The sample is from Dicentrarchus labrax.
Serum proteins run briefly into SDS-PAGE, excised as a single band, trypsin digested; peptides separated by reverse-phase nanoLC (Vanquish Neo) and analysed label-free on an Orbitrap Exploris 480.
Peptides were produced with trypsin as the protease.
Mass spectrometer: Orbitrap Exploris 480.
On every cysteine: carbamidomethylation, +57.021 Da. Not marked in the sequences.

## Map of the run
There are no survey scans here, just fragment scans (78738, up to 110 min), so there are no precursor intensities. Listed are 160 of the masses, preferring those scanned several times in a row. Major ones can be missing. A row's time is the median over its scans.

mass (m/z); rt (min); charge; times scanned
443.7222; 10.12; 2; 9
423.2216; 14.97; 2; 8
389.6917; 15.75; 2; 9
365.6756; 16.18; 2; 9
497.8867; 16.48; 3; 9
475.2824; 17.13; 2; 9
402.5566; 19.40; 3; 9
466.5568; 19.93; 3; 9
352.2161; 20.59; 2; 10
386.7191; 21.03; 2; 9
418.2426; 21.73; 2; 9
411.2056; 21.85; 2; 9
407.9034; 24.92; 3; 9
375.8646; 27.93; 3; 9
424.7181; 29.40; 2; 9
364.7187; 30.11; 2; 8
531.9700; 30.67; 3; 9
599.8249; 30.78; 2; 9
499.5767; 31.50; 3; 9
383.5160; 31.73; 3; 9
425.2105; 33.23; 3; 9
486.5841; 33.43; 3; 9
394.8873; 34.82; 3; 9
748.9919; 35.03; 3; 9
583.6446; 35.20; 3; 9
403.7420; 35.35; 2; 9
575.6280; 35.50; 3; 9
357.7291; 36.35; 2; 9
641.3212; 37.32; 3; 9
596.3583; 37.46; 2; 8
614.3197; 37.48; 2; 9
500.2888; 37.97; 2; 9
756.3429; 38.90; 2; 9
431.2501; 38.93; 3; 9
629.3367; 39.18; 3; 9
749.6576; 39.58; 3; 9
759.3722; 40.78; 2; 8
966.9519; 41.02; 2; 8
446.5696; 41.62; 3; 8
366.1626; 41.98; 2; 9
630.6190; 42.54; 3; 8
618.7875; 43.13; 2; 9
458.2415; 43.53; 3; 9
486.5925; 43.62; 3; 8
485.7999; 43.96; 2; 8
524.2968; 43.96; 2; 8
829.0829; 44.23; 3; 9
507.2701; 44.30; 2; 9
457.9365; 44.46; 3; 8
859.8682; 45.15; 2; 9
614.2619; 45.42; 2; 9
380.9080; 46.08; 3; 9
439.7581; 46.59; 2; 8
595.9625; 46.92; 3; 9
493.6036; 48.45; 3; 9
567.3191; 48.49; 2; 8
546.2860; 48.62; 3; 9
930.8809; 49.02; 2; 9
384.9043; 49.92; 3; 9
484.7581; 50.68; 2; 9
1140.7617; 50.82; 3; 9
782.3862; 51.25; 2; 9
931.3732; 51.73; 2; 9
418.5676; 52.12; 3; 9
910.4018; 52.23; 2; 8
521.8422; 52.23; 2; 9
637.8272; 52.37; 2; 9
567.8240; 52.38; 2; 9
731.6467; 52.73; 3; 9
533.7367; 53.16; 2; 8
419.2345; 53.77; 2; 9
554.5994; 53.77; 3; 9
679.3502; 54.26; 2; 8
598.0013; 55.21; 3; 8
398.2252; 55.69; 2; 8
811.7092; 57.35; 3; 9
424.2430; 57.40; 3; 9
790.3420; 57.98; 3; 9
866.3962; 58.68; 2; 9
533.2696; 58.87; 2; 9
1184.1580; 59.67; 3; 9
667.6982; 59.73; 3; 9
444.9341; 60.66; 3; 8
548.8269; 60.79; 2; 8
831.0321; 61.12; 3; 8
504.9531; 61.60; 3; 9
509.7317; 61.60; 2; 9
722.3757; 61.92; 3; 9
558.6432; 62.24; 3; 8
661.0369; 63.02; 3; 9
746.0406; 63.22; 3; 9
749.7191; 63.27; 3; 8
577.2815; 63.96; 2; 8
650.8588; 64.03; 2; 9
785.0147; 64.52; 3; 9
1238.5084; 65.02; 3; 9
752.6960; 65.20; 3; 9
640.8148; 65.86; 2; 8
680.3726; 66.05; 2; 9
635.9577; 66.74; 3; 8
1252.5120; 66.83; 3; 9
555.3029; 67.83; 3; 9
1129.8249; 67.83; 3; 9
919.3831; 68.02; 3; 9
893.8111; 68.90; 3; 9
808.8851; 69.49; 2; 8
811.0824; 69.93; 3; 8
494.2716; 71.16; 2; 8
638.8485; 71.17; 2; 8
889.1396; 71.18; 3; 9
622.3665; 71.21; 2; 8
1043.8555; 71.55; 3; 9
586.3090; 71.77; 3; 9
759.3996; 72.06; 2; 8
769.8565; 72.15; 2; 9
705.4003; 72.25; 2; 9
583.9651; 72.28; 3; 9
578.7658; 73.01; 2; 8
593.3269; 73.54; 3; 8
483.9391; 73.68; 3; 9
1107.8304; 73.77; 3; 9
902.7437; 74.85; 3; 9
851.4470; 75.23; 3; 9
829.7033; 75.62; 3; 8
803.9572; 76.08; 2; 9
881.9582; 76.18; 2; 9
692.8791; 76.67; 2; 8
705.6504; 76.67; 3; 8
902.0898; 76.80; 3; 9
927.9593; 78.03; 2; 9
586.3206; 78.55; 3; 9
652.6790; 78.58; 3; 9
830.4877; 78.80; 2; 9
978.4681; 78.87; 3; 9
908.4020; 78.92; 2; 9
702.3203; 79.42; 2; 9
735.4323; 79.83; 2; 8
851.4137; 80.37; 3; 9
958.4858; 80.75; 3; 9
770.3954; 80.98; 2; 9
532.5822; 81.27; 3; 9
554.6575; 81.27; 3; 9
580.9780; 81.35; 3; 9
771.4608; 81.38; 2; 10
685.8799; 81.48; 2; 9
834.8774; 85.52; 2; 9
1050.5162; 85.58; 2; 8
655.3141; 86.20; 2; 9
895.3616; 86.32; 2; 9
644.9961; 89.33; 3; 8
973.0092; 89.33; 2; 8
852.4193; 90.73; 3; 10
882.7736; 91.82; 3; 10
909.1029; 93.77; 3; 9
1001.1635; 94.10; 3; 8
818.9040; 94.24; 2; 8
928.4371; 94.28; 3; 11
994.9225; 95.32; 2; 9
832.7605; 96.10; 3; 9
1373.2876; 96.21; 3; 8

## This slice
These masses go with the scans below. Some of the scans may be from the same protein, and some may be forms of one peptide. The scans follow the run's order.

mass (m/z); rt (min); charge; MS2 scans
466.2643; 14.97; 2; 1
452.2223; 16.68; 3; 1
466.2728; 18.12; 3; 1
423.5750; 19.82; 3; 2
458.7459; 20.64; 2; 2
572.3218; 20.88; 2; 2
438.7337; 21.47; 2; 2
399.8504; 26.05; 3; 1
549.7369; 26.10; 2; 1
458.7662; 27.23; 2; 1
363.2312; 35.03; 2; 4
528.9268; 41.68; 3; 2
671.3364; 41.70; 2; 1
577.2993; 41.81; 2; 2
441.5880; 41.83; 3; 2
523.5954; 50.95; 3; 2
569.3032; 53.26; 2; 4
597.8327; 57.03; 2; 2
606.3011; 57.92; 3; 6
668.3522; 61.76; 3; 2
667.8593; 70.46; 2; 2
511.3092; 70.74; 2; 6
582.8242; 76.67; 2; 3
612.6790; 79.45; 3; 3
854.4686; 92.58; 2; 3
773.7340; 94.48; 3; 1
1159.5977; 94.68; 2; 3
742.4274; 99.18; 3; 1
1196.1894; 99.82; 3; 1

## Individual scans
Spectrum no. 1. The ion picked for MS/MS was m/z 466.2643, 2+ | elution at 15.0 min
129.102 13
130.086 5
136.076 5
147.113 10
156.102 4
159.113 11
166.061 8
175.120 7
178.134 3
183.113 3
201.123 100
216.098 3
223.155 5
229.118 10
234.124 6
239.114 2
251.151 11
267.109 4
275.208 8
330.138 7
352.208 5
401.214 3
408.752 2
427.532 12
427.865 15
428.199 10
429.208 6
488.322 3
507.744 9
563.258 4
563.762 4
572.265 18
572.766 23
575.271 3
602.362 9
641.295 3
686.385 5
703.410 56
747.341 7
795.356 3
Annotation: 147.113 = y1; 275.208 = y2; 488.322 = y4; 602.362 = y5; 703.410 = y6; 352.208 = y6++; 408.752 = y7++; 229.118 = b2; 129.102 = y1-H2O; 130.086 = y1-NH3; 686.385 = y6-NH3; 201.123 = a2; 216.098 = internal TN; 429.208 = internal TNNV
Best match: DITNNVKK
Reliability: high, 99%
From: Apolipoprotein Ba (apoba, A0A8C4DSJ0)

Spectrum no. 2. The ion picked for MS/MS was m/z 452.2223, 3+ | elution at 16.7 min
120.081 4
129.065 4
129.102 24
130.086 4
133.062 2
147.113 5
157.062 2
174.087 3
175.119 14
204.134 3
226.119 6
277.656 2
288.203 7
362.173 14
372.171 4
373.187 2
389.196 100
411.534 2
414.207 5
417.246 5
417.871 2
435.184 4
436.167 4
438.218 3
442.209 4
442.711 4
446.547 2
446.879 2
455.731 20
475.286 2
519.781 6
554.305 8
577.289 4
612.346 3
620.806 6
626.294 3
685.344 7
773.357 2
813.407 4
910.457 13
Annotation: 175.119 = y1; 288.203 = y2; 417.246 = y3; 554.305 = y4; 277.656 = y4++; 685.344 = y5; 813.407 = y6; 910.457 = y7; 455.731 = y7++; 519.781 = y8++; 577.289 = y9++; 620.806 = y10++; 414.207 = y10+++; 174.087 = a2; 446.547 = p-NH3+++; 446.879 = p-NH3+++ iso1
Best match: NSDKPQMHELR
Reliability: high, 99%
From: Apolipoprotein Ba (apoba, A0A8C4DSJ0)

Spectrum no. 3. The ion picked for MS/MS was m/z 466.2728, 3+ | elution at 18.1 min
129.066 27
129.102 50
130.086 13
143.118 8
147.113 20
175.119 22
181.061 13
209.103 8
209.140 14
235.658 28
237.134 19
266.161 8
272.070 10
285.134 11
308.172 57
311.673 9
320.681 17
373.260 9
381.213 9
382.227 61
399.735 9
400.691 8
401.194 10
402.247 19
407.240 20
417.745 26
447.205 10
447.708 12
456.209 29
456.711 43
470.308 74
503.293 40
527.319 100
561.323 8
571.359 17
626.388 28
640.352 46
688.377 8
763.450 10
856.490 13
Annotation: 175.119 = y1; 373.260 = y3; 470.308 = y4; 235.658 = y4++; 571.359 = y5; 856.490 = y8; 561.323 = y10++
Best match: KFHKGEVTPVVR
Reliability: high, 99%
From: Apolipoprotein Ba (apoba, A0A8C4DSJ0)

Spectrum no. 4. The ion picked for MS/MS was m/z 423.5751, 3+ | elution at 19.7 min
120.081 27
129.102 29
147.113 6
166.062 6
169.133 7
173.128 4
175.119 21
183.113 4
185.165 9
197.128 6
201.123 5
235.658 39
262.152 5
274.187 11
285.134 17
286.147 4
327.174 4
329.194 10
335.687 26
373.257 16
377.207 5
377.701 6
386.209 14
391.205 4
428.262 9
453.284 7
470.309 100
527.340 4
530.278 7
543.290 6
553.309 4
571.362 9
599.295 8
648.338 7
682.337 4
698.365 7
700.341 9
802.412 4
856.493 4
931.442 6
Against scan 3, this peptide measures about 128.09 Da lighter. The peaks in common include scan 3's y1, y3, y4, y4++, y5 and y8.
Annotation: 175.119 = y1; 274.187 = y2; 373.257 = y3; 470.309 = y4; 235.658 = y4++; 571.362 = y5; 856.493 = y8; 285.134 = b2; 599.295 = b5; 698.365 = b6; 453.284 = y4-NH3; 391.205 = b7-H2O++; 169.133 = internal PV-CO; 173.128 = internal VT-CO; 183.113 = internal VT-H2O; 197.128 = internal PV; 201.123 = internal VT; 120.081 = Imm-F
Best match: FHKGEVTPVVR
Reliability: high, 99%
From: Apolipoprotein Ba (apoba, A0A8C4DSJ0)
Looks chimeric with: VIKEGTTDVGPR (3+), giving 329.194 = y3; 428.262 = y4; 543.290 = y5; 802.412 = y8

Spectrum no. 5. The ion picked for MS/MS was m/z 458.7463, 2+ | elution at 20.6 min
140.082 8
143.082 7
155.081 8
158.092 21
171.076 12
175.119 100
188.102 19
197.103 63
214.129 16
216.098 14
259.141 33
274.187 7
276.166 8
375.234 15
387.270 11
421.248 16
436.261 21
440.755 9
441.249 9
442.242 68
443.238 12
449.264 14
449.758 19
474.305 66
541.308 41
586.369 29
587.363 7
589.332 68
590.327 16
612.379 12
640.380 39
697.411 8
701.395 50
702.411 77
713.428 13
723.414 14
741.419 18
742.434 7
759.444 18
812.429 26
Annotation: 175.119 = y1; 274.187 = y2; 387.270 = y3; 586.369 = y5; 701.395 = y6; 216.098 = b2; 158.092 = y1-NH3; 188.102 = a2
Best match: NTDQALVR
Reliability: high, 99%
From: Apolipoprotein Ba (apoba, A0A8C4DSJ0)
Looks chimeric with: GRIDVVTR (2+), giving 214.129 = b2; 276.166 = y2; 375.234 = y3; 442.242 = b4; 474.305 = y4; 541.308 = b5; 589.332 = y5; 640.380 = b6; 702.411 = y6

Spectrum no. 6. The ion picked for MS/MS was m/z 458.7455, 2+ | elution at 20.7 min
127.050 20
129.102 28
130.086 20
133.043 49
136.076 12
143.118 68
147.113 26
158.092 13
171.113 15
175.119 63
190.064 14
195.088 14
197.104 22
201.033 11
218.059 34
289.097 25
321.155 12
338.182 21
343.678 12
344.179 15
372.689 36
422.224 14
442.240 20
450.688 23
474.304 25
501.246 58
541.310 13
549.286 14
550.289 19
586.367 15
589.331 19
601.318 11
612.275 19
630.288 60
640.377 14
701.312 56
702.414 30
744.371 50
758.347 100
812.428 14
Annotation: 175.119 = y1; 586.367 = y5; 158.092 = y1-NH3
Best match: NTDQALVR
Reliability: fairly high, 90%
From: Apolipoprotein Ba (apoba, A0A8C4DSJ0)
Looks chimeric with: GRIDVVTR (2+), giving 442.240 = b4; 474.304 = y4; 541.310 = b5; 589.331 = y5; 640.377 = b6; 702.414 = y6

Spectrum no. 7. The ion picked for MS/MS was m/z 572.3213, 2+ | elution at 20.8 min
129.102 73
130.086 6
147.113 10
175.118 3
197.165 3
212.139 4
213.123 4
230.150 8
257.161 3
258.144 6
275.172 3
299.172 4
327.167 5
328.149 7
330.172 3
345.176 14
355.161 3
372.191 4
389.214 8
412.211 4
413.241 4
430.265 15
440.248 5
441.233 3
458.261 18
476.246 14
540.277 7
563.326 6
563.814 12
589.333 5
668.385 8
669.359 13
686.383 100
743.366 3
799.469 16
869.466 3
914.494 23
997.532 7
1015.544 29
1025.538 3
Annotation: 147.113 = y1; 275.172 = y2; 389.214 = y3; 476.246 = y4; 589.333 = y5; 686.383 = y6; 799.469 = y7; 914.494 = y8; 1015.544 = y9; 230.150 = b2; 345.176 = b3; 458.261 = b4; 869.466 = b8; 997.532 = b9; 129.102 = y1-H2O; 130.086 = y1-NH3; 257.161 = y2-H2O; 258.144 = y2-NH3; 372.191 = y3-NH3; 669.359 = y6-NH3; 212.139 = b2-H2O; 213.123 = b2-NH3; 327.167 = b3-H2O; 328.149 = b3-NH3; 440.248 = b4-H2O; 441.233 = b4-NH3; 430.265 = a4; 563.814 = p-NH3++; 540.277 = internal PLSNQ
Best match: KTDIPLSNQK
Reliability: high, 99%
From: Apolipoprotein Ba (apoba, A0A8C4DSJ0)

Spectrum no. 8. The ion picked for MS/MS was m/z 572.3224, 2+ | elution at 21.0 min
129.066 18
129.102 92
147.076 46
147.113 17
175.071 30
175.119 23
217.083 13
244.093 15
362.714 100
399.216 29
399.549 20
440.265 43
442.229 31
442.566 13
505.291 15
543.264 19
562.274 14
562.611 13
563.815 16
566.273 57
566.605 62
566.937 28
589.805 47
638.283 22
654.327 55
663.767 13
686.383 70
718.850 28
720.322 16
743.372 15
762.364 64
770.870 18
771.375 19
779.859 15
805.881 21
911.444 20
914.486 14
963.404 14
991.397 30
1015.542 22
Same precursor as scan 7 and at about the same time. Shared peaks include scan 7's y1, y6, y8 and y9.
Annotation: 147.113 = y1; 686.383 = y6; 914.486 = y8; 1015.542 = y9; 129.102 = y1-H2O; 563.815 = p-NH3++
Best match: KTDIPLSNQK
Reliability: fairly high, 90%
From: Apolipoprotein Ba (apoba, A0A8C4DSJ0)

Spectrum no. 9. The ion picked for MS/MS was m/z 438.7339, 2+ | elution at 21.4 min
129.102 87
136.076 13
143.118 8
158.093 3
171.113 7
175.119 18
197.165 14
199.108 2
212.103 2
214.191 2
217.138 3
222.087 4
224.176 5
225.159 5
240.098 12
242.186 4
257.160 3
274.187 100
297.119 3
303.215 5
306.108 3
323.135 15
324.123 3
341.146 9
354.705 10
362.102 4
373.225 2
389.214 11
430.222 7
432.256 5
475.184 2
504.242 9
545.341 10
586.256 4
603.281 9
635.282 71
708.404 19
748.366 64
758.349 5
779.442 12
Annotation: 175.119 = y1; 274.187 = y2; 389.214 = y3; 504.242 = y4; 635.282 = y5; 748.366 = y6; 242.186 = b2; 373.225 = b3; 603.281 = b5; 158.093 = y1-NH3; 257.160 = y2-NH3; 224.176 = b2-H2O; 225.159 = b2-NH3; 586.256 = b5-NH3; 214.191 = a2; 430.222 = p-NH3++; 362.102 = internal MDD; 475.184 = internal LMDD
Best match: KLMDDVR
Reliability: high, 99%
From: Apolipoprotein Ba (apoba, A0A8C4DSJ0)

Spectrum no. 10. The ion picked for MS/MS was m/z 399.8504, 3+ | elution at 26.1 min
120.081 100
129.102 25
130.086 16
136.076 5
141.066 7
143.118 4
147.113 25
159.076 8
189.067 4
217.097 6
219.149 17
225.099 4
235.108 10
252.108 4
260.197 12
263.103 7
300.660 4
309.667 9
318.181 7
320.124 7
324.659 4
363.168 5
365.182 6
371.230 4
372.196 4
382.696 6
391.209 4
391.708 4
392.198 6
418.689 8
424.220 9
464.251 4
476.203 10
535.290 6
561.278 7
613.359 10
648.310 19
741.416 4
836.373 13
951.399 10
Annotation: 147.113 = y1; 424.220 = y3; 561.278 = y4; 648.310 = y5; 324.659 = y5++; 836.373 = y7; 418.689 = y7++; 951.399 = y8; 476.203 = y8++; 129.102 = y1-H2O; 130.086 = y1-NH3; 219.149 = a2; 225.099 = internal SH; 235.108 = internal FD-CO; 252.108 = internal HN; 263.103 = internal FD; 320.124 = internal FDG; 120.081 = Imm-F; 136.076 = Imm-Y
Best match: VFDGMSHNYK
Reliability: high, 99%
From: Apolipoprotein Ba (apoba, A0A8C4DSJ0)

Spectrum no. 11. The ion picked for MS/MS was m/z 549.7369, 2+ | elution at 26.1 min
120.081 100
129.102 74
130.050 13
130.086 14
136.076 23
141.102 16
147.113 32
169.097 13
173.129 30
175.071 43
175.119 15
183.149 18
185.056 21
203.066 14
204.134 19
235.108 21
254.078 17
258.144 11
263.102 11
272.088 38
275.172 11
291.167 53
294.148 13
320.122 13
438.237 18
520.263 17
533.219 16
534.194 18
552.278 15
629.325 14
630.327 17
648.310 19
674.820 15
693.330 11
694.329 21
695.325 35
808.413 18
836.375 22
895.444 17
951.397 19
Against scan 10, the neutral mass is about 99.07 Da lighter. Shared peaks include scan 10's y1, y5, y7 and y8.
Annotation: 147.113 = y1; 648.310 = y5; 836.375 = y7; 951.397 = y8; 263.102 = b2; 320.122 = b3; 129.102 = y1-H2O; 130.086 = y1-NH3; 235.108 = a2; 120.081 = Imm-F; 136.076 = Imm-Y
Best match: FDGMSHNYK
Reliability: high, 99%
From: Apolipoprotein Ba (apoba, A0A8C4DSJ0)

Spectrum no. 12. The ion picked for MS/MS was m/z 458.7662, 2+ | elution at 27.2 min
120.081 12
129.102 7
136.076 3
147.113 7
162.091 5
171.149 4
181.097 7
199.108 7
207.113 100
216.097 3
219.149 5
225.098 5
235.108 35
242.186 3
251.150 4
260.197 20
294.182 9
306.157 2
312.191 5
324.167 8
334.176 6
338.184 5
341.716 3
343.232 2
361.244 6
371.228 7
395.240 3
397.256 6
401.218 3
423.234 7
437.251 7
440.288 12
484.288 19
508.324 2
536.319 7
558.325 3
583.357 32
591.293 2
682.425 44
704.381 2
Annotation: 147.113 = y1; 260.197 = y2; 397.256 = y3; 484.288 = y4; 583.357 = y5; 682.425 = y6; 341.716 = y6++; 235.108 = b2; 334.176 = b3; 129.102 = y1-H2O; 242.186 = y2-H2O; 207.113 = a2; 225.098 = internal SH; 251.150 = internal HL; 306.157 = internal VSH-H2O; 324.167 = internal VSH; 338.184 = internal SHL; 423.234 = internal VVSH; 437.251 = internal VSHL; 120.081 = Imm-F
Best match: SFVVSHLK
Reliability: high, 99%
From: Apolipoprotein Ba (apoba, A0A8C4DSJ0)

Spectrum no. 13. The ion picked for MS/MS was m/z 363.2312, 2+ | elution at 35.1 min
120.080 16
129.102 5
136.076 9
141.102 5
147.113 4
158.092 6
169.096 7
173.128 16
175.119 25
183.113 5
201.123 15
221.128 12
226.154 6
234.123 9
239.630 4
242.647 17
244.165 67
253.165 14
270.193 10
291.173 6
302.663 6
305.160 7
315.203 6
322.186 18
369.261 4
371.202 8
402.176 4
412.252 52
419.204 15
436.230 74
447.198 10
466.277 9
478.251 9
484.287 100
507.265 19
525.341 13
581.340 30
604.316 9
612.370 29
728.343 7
Annotation: 147.113 = y1; 244.165 = y2; 315.203 = y3; 412.252 = y4; 525.341 = y5; 612.370 = y6; 201.123 = b2; 129.102 = y1-H2O; 226.154 = y2-H2O; 183.113 = b2-H2O; 173.128 = a2
Best match: LSIPAPK
Reliability: high, 99%
From: Apolipoprotein Ba (apoba, A0A8C4DSJ0)
Looks chimeric with: LRVDPANFR (3+), giving 175.119 = y1; 270.193 = b2; 322.186 = y2; 369.261 = b3; 436.230 = y3; 484.287 = b4; 507.265 = y4; 581.340 = b5; 604.316 = y5

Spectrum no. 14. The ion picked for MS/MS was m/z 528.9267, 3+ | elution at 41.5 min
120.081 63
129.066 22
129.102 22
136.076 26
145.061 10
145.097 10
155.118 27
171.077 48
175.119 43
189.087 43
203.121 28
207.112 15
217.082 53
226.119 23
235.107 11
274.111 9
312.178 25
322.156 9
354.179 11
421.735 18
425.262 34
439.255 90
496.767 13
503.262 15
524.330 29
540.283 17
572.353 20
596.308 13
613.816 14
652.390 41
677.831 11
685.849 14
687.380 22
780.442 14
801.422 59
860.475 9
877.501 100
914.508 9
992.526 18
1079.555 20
Annotation: 175.119 = y1; 503.262 = y9++; 596.308 = y10++; 677.831 = y11++; 203.121 = a2; 136.076 = Imm-Y
Best match: VMYWAGDKAQM(+15.99)LR
Reliability: fairly high, 90%
From: Apolipoprotein Ba (apoba, A0A8C4DSJ0)

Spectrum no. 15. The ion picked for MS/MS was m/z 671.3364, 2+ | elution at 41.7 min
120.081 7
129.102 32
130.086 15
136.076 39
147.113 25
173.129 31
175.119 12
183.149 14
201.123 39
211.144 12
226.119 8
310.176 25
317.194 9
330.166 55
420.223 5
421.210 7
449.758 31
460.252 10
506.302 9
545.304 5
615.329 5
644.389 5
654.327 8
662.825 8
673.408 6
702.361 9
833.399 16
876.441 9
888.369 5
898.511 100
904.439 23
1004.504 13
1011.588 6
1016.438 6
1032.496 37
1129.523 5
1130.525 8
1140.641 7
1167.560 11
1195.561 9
Annotation: 147.113 = y1; 310.176 = y2; 615.329 = b5; 702.361 = b6; 833.399 = b7; 904.439 = b8; 1032.496 = b9; 1195.561 = b10; 129.102 = y1-H2O; 130.086 = y1-NH3; 420.223 = y3-H2O; 421.210 = y3-NH3; 876.441 = a8; 1004.504 = a9; 1167.560 = a10; 662.825 = p-NH3++; 136.076 = Imm-Y
Best match: VRDMLSMAQYK
Reliability: high, 99%
From: Apolipoprotein Ba (apoba, A0A8C4DSJ0)

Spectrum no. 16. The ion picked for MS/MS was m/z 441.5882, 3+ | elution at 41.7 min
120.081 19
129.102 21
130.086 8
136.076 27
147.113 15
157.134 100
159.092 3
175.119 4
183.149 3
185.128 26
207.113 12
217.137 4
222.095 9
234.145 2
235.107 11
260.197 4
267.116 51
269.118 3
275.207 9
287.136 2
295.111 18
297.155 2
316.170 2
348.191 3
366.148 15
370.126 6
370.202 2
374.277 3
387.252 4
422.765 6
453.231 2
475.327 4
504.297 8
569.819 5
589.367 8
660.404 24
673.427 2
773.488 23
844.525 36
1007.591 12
Annotation: 147.113 = y1; 275.207 = y2; 374.277 = y3; 475.327 = y4; 589.367 = y5; 660.404 = y6; 773.488 = y7; 387.252 = y7++; 844.525 = y8; 422.765 = y8++; 1007.591 = y9; 504.297 = y9++; 569.819 = y10++; 185.128 = b2; 316.170 = b3; 129.102 = y1-H2O; 130.086 = y1-NH3; 157.134 = a2; 207.113 = internal YA-CO; 235.107 = internal YA; 267.116 = internal MY-CO; 287.136 = internal ANT; 295.111 = internal MY; 348.191 = internal YAL; 366.148 = internal MYA; 136.076 = Imm-Y
Best match: AIMYALANTVKK
Reliability: high, 99%
From: Apolipoprotein Ba (apoba, A0A8C4DSJ0)

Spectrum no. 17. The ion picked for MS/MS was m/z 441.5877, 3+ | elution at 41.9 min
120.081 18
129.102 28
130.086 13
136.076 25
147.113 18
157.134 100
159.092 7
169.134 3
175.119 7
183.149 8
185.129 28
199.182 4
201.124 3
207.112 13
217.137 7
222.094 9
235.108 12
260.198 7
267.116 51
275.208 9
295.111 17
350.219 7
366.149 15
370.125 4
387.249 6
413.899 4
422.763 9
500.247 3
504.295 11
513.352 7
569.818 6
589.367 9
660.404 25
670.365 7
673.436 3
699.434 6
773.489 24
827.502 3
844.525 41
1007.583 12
The same precursor as scan 16 and at about the same time. The peaks in common include scan 16's y6, y7, y7++, y8, y8++, y9, y9++ and y10++.
Annotation: 147.113 = y1; 275.208 = y2; 589.367 = y5; 660.404 = y6; 773.489 = y7; 387.249 = y7++; 844.525 = y8; 422.763 = y8++; 1007.583 = y9; 504.295 = y9++; 569.818 = y10++; 185.129 = b2; 129.102 = y1-H2O; 130.086 = y1-NH3; 827.502 = y8-NH3; 157.134 = a2; 201.124 = internal TV; 207.112 = internal YA-CO; 235.108 = internal YA; 267.116 = internal MY-CO; 295.111 = internal MY; 366.149 = internal MYA; 136.076 = Imm-Y
Best match: AIMYALANTVKK
Reliability: high, 99%
From: Apolipoprotein Ba (apoba, A0A8C4DSJ0)

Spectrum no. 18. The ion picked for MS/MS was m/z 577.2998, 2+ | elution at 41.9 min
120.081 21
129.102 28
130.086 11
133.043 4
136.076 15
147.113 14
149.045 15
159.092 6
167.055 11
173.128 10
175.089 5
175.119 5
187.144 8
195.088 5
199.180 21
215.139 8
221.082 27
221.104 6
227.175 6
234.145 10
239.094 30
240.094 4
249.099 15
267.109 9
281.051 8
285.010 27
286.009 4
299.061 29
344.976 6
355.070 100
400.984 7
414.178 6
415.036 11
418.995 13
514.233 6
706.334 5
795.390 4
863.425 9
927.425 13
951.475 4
Annotation: 147.113 = y1; 514.233 = y4; 927.425 = y8; 227.175 = b2; 129.102 = y1-H2O; 130.086 = y1-NH3; 863.425 = y8-CH4SO; 199.180 = a2; 136.076 = Imm-Y
Best match: LLGNEIGYM(+15.99)K
Reliability: fairly high, 90%
From: Apolipoprotein Ba (apoba, A0A8C4DSJ0)

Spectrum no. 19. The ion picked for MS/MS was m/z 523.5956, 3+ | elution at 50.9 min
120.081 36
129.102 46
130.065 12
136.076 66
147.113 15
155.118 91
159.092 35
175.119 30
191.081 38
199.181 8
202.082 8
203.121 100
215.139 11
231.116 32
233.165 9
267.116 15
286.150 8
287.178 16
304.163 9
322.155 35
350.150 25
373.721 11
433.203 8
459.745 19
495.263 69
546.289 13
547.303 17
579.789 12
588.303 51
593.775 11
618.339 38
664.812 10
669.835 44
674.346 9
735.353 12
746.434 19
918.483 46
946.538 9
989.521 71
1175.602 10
Compared with scan 14, this peptide measures about 15.99 Da lighter. Recurring here: that scan's y1. Moved by the same mass, divided by the ion's charge: that scan's y9++ to 495.263, y10++ to 588.303, y11++ to 669.835.
Annotation: 175.119 = y1; 547.303 = y4; 618.339 = y5; 746.434 = y6; 373.721 = y6++; 918.483 = y8; 459.745 = y8++; 989.521 = y9; 495.263 = y9++; 1175.602 = y10; 588.303 = y10++; 669.835 = y11++; 735.353 = y12++; 231.116 = b2; 579.789 = y10-NH3++; 203.121 = a2; 322.155 = internal YW-CO; 350.150 = internal YW; 136.076 = Imm-Y; 159.092 = Imm-W
Best match: VMYWAGDKAQMLR
Reliability: high, 99%
From: Apolipoprotein Ba (apoba, A0A8C4DSJ0)

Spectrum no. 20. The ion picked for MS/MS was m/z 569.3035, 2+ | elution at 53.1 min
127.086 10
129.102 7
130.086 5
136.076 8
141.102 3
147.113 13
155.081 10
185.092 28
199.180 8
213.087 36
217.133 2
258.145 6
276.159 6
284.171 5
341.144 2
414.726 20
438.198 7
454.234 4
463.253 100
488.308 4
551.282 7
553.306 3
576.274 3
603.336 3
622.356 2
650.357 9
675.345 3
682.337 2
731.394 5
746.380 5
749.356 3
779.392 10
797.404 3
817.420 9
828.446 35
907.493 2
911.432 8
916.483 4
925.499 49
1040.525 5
Annotation: 147.113 = y1; 911.432 = y8; 129.102 = y1-H2O; 130.086 = y1-NH3; 622.356 = b6-H2O; 199.180 = a2; 136.076 = Imm-Y
Best match: LLGNEIGYMK
Reliability: low, 60%
From: Apolipoprotein Ba (apoba, A0A8C4DSJ0), if the peptide is right

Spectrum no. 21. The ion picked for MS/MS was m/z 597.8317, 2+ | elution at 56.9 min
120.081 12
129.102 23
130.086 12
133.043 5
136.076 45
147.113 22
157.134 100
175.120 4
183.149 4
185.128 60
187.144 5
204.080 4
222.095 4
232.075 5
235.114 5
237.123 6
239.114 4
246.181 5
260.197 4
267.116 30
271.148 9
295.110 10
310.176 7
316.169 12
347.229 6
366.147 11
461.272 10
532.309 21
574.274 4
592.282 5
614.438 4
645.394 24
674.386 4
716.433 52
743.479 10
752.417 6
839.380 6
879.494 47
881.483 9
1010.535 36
Against scan 17, this peptide measures about 128.09 Da lighter. Shared peaks include that scan's b2 and y1. Moved by the same mass: scan 17's y5 to 461.272 (y4 here), y6 to 532.309 (y5 here), y7 to 645.394 (y6 here), y8 to 716.433 (y7 here), y9 to 879.494 (y8 here).
Annotation: 147.113 = y1; 246.181 = y2; 347.229 = y3; 461.272 = y4; 532.309 = y5; 645.394 = y6; 716.433 = y7; 879.494 = y8; 1010.535 = y9; 185.128 = b2; 316.169 = b3; 129.102 = y1-H2O; 130.086 = y1-NH3; 157.134 = a2; 267.116 = internal MY-CO; 295.110 = internal MY; 366.147 = internal MYA; 136.076 = Imm-Y
Best match: AIMYALANTVK
Reliability: high, 99%
From: Apolipoprotein Ba (apoba, A0A8C4DSJ0)

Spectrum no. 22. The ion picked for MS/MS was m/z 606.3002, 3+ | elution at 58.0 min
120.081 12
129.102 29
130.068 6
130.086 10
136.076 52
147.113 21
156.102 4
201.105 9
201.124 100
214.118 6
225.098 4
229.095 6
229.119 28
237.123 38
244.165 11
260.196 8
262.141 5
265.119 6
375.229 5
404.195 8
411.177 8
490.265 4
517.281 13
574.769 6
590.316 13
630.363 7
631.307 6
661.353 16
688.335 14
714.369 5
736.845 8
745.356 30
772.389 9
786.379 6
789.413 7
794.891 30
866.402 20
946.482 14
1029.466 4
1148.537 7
Annotation: 147.113 = y1; 260.196 = y2; 1148.537 = y9; 574.769 = y9++; 631.307 = y10++; 688.335 = y11++; 745.356 = y12++; 794.891 = y13++; 229.119 = b2; 1029.466 = b9; 129.102 = y1-H2O; 130.086 = y1-NH3; 736.845 = y12-NH3++; 786.379 = y13-NH3++; 201.124 = a2; 214.118 = internal VN; 229.095 = internal NN
Best match: DIVNNLDNMRDEQLK
Reliability: high, 99%
From: Apolipoprotein Ba (apoba, A0A8C4DSJ0)

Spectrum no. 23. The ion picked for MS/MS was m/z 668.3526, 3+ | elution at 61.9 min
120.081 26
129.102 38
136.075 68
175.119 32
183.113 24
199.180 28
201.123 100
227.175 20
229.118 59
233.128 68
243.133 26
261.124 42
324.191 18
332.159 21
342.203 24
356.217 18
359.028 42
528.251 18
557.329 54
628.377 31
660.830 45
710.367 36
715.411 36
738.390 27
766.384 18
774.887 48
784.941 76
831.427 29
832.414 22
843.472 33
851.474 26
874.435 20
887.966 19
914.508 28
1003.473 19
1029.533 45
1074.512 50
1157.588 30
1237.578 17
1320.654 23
Annotation: 175.119 = y1; 628.377 = y5; 715.411 = y6; 843.472 = y7; 914.508 = y8; 1029.533 = y9; 1157.588 = y10; 1320.654 = y11; 660.830 = y11++; 710.367 = y12++; 774.887 = y13++; 831.427 = y14++; 887.966 = y15++; 229.118 = b2; 342.203 = b3; 324.191 = b3-H2O; 201.123 = a2; 199.180 = internal LL-CO; 227.175 = internal LL; 243.133 = internal LE; 356.217 = internal LLE; 136.075 = Imm-Y
Best match: EVLLEVYQDAQSPVEKR
Reliability: high, 99%
From: Apolipoprotein Ba (apoba, A0A8C4DSJ0)

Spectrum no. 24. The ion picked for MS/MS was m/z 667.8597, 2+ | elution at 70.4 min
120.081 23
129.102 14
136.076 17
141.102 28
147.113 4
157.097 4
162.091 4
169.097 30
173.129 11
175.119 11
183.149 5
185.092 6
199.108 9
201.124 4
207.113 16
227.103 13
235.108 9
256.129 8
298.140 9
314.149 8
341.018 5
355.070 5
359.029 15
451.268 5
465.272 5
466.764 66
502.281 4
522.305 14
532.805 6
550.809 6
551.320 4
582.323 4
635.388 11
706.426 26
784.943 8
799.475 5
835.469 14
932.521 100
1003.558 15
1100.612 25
Annotation: 175.119 = y1; 451.268 = y3; 522.305 = y4; 635.388 = y5; 706.426 = y6; 835.469 = y7; 932.521 = y8; 466.764 = y8++; 1003.558 = y9; 502.281 = y9++; 1100.612 = y10; 550.809 = y10++; 235.108 = b2; 314.149 = b3-H2O; 207.113 = a2; 141.102 = internal PA-CO; 157.097 = internal SP-CO; 169.097 = internal PA; 185.092 = internal SP; 199.108 = internal PE-CO; 227.103 = internal PE; 256.129 = internal SPA; 298.140 = internal APE; 120.081 = Imm-F; 136.076 = Imm-Y
Best match: FSPAPEAIAYLR
Reliability: high, 99%
From: Apolipoprotein Ba (apoba, A0A8C4DSJ0)

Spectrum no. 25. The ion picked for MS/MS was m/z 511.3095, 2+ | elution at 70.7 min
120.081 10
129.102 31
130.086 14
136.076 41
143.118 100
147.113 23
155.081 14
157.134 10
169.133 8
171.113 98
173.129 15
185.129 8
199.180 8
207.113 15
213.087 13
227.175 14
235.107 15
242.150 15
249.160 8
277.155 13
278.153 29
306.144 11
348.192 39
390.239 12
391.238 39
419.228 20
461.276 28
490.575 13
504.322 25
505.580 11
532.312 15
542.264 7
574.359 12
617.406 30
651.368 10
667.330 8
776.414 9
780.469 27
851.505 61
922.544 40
Annotation: 147.113 = y1; 278.153 = y2; 391.238 = y3; 504.322 = y4; 617.406 = y5; 780.469 = y6; 851.505 = y7; 922.544 = y8; 171.113 = b2; 242.150 = b3; 129.102 = y1-H2O; 130.086 = y1-NH3; 143.118 = a2; 199.180 = internal LI-CO; 207.113 = internal AY-CO; 227.175 = internal LI; 235.107 = internal AY; 249.160 = internal YL-CO; 277.155 = internal YL; 306.144 = internal AAY; 348.192 = internal AYL; 390.239 = internal YLI; 419.228 = internal AAYL; 461.276 = internal AYLI; 136.076 = Imm-Y
Best match: VAAYLILMK
Reliability: high, 99%
From: Apolipoprotein Ba (apoba, A0A8C4DSJ0)

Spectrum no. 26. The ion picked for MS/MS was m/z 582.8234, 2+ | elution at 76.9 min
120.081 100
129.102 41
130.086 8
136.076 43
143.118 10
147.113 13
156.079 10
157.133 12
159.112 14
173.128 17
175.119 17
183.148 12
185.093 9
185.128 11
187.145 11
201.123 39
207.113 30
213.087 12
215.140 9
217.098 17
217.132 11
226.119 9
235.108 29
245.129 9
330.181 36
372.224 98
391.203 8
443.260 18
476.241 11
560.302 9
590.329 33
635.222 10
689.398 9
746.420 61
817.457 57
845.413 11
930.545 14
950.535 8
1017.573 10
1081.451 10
Annotation: 147.113 = y1; 372.224 = y4; 443.260 = y5; 590.329 = y6; 689.398 = y7; 746.420 = y8; 817.457 = y9; 930.545 = y10; 1017.573 = y11; 235.108 = b2; 129.102 = y1-H2O; 130.086 = y1-NH3; 201.123 = y2-NH3; 217.098 = b2-H2O; 330.181 = b3-H2O; 207.113 = a2; 157.133 = internal LA-CO; 185.128 = internal LA; 226.119 = internal APG; 120.081 = Imm-F
Best match: FSLAGVFAPGAK
Reliability: high, 99%
From: Apolipoprotein Ba (apoba, A0A8C4DSJ0)

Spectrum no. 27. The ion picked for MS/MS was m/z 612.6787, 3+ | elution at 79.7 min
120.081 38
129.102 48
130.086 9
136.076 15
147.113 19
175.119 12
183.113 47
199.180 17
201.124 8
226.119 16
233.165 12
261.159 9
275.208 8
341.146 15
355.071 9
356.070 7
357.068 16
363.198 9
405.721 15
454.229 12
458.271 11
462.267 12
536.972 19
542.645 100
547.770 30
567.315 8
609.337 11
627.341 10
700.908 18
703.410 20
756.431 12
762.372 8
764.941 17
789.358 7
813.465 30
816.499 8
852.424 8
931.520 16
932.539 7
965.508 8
Relative to scan 1, this peptide measures about 904.50 Da heavier. Shared peaks include that scan's y1, y2 and y6.
Annotation: 147.113 = y1; 275.208 = y2; 703.410 = y6; 816.499 = y7; 931.520 = y8; 700.908 = y12++; 764.941 = y13++; 813.465 = y14++; 542.645 = y14+++; 567.315 = b10++; 129.102 = y1-H2O; 130.086 = y1-NH3; 756.431 = y13-NH3++; 183.113 = a2; 341.146 = internal PQD; 454.229 = internal PQDL
Best match: (-17.03)-QVPQDLLKDITNNVKK
Reliability: high, 99%
From: Apolipoprotein Ba (apoba, A0A8C4DSJ0)

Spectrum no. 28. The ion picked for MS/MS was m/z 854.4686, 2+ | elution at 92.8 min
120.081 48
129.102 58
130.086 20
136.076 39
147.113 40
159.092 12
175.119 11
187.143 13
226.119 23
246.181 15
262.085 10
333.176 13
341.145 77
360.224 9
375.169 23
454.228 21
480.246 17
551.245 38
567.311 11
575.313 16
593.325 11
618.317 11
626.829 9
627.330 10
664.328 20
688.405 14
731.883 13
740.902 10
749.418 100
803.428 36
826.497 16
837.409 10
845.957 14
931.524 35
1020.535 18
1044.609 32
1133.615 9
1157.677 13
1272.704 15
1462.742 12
Relative to scan 27, this peptide measures about 128.09 Da lighter. Shared peaks include scan 27's b10++ and y1. Moved by the same mass, divided by the ion's charge: that scan's y6 to 575.313 (y5 here), y7 to 688.405 (y6 here), y8 to 803.428 (y7 here), y14++ to 749.418 (y13++ here).
Annotation: 147.113 = y1; 246.181 = y2; 360.224 = y3; 575.313 = y5; 688.405 = y6; 803.428 = y7; 931.524 = y8; 1044.609 = y9; 1157.677 = y10; 1272.704 = y11; 749.418 = y13++; 551.245 = b5; 664.328 = b6; 1020.535 = b9; 1133.615 = b10; 567.311 = b10++; 1462.742 = b13; 731.883 = b13++; 129.102 = y1-H2O; 130.086 = y1-NH3; 740.902 = y13-NH3++; 845.957 = p-NH3++; 226.119 = internal PQ; 341.145 = internal PQD; 454.228 = internal PQDL
Best match: (-17.03)-QVPQDLLKDITNNVK
Reliability: high, 99%
From: Apolipoprotein Ba (apoba, A0A8C4DSJ0)

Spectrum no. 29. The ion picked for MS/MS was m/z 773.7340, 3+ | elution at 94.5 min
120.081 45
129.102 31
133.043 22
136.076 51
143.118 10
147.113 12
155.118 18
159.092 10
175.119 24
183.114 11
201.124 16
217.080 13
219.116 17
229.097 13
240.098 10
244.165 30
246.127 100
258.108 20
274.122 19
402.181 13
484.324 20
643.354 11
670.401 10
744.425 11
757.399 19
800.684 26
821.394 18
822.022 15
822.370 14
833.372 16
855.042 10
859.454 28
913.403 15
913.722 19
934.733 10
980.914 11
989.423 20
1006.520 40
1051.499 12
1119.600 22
Annotation: 147.113 = y1; 244.165 = y2; 744.425 = y7; 859.454 = y8; 1006.520 = y9; 1119.600 = y10; 217.080 = b2; 129.102 = y1-H2O; 120.081 = Imm-F
Best match: TDSPLGSVQSNIIFDATNTLPK with an M+1 precursor
Reliability: fairly high, 90%
From: Apolipoprotein Ba (apoba, A0A8C4DSJ0)

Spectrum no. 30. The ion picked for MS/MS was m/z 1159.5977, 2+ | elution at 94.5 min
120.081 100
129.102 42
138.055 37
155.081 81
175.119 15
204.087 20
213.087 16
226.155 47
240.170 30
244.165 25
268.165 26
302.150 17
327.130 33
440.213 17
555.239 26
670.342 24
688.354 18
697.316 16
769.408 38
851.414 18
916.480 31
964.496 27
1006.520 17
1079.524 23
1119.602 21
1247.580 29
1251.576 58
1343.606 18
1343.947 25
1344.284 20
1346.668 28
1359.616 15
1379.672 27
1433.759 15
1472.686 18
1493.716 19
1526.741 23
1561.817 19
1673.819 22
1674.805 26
Annotation: 244.165 = y2; 1006.520 = y9; 1119.602 = y10; 1433.759 = y13; 1561.817 = y14; 129.102 = y1-H2O; 226.155 = y2-H2O; 120.081 = Imm-F
Best match: TDSPLGSVQSNIIFDATNTLPK
Reliability: low, 60%
From: Apolipoprotein Ba (apoba, A0A8C4DSJ0), if the peptide is right

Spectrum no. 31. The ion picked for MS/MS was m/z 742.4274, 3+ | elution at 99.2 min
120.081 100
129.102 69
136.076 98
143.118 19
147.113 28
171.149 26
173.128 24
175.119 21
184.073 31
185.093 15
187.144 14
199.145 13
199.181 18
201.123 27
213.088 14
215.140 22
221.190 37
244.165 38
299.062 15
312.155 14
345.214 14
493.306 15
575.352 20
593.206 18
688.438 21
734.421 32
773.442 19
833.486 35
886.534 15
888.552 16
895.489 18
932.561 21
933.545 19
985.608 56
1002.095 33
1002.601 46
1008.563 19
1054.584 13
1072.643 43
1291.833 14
Annotation: 175.119 = y1; 575.352 = y5; 688.438 = y6; 888.552 = y8; 985.608 = y9; 493.306 = y9++; 1072.643 = y10; 199.145 = b2; 1054.584 = b11; 833.486 = y16-NH3++; 171.149 = a2
Best match: VVGVMGQAIQAVSPSLISSILR
Reliability: fairly high, 90%
From: Apolipoprotein Ba (apoba, A0A8C4DSJ0)

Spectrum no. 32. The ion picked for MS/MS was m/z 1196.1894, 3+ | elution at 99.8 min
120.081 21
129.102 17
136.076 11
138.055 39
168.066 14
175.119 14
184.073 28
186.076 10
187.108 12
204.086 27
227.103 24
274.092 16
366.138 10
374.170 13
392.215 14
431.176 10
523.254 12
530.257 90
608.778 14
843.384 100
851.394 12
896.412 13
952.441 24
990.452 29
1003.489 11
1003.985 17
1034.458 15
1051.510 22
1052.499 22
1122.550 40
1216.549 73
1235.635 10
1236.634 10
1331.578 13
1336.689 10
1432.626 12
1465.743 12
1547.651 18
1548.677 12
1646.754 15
Annotation: 175.119 = y1; 530.257 = y4; 843.384 = y7; 990.452 = y8; 1216.549 = y10; 608.778 = y10++; 1331.578 = y11; 1432.626 = y12; 1547.651 = y13; 431.176 = b4; 1034.458 = b9-H2O; 187.108 = a2; 227.103 = internal PE; 374.170 = internal PEF; 120.081 = Imm-F
Best match: DVSEFMETLLNDCSGEIVDTDPEFPTDPEER
Reliability: fairly high, 90%
From: Apolipoprotein Ba (apoba, A0A8C4DSJ0)

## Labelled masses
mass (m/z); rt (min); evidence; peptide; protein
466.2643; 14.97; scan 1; DITNNVKK; apoba
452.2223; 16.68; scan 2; NSDKPQMHELR; apoba
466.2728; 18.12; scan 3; KFHKGEVTPVVR; apoba
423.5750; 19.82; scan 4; FHKGEVTPVVR; apoba
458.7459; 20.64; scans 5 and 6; NTDQALVR; apoba
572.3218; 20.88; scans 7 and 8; KTDIPLSNQK; apoba
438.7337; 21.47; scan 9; KLMDDVR; apoba
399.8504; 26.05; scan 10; VFDGMSHNYK; apoba
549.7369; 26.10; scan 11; FDGMSHNYK; apoba
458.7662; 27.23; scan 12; SFVVSHLK; apoba
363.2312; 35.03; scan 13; LSIPAPK; apoba
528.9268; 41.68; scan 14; VMYWAGDKAQM(+15.99)LR; apoba
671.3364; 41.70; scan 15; VRDMLSMAQYK; apoba
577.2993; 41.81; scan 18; LLGNEIGYM(+15.99)K; apoba
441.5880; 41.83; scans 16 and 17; AIMYALANTVKK; apoba
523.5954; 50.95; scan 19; VMYWAGDKAQMLR; apoba
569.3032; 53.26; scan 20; LLGNEIGYMK (uncertain); apoba, if the peptide is right
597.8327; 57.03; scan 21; AIMYALANTVK; apoba
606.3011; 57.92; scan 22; DIVNNLDNMRDEQLK; apoba
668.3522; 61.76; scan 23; EVLLEVYQDAQSPVEKR; apoba
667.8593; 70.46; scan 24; FSPAPEAIAYLR; apoba
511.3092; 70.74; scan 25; VAAYLILMK; apoba
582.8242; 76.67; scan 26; FSLAGVFAPGAK; apoba
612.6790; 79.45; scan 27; (-17.03)-QVPQDLLKDITNNVKK; apoba
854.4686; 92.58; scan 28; (-17.03)-QVPQDLLKDITNNVK; apoba
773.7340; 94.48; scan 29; TDSPLGSVQSNIIFDATNTLPK with an M+1 precursor; apoba
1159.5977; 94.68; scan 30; TDSPLGSVQSNIIFDATNTLPK (uncertain); apoba, if the peptide is right
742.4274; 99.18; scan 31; VVGVMGQAIQAVSPSLISSILR; apoba
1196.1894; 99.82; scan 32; DVSEFMETLLNDCSGEIVDTDPEFPTDPEER; apoba

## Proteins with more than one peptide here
- Scans 1, 2, 3, 4, 5, 6, 7, 8, 9, 10, 11, 12, 13, 14, 15, 16, 17, 18, 19, 21, 22, 23, 24, 25, 26, 27, 28, 29, 31 and 32: 26 peptides of Apolipoprotein Ba (apoba, A0A8C4DSJ0). These scans cover residues 412-422, 426-479, 486-507, 511-520, 537-593, 597-607, 624-655, 703-715, 731-774, 835-846 and 911-917 of its 4412 residues. Scans 20 and 30 may belong here too.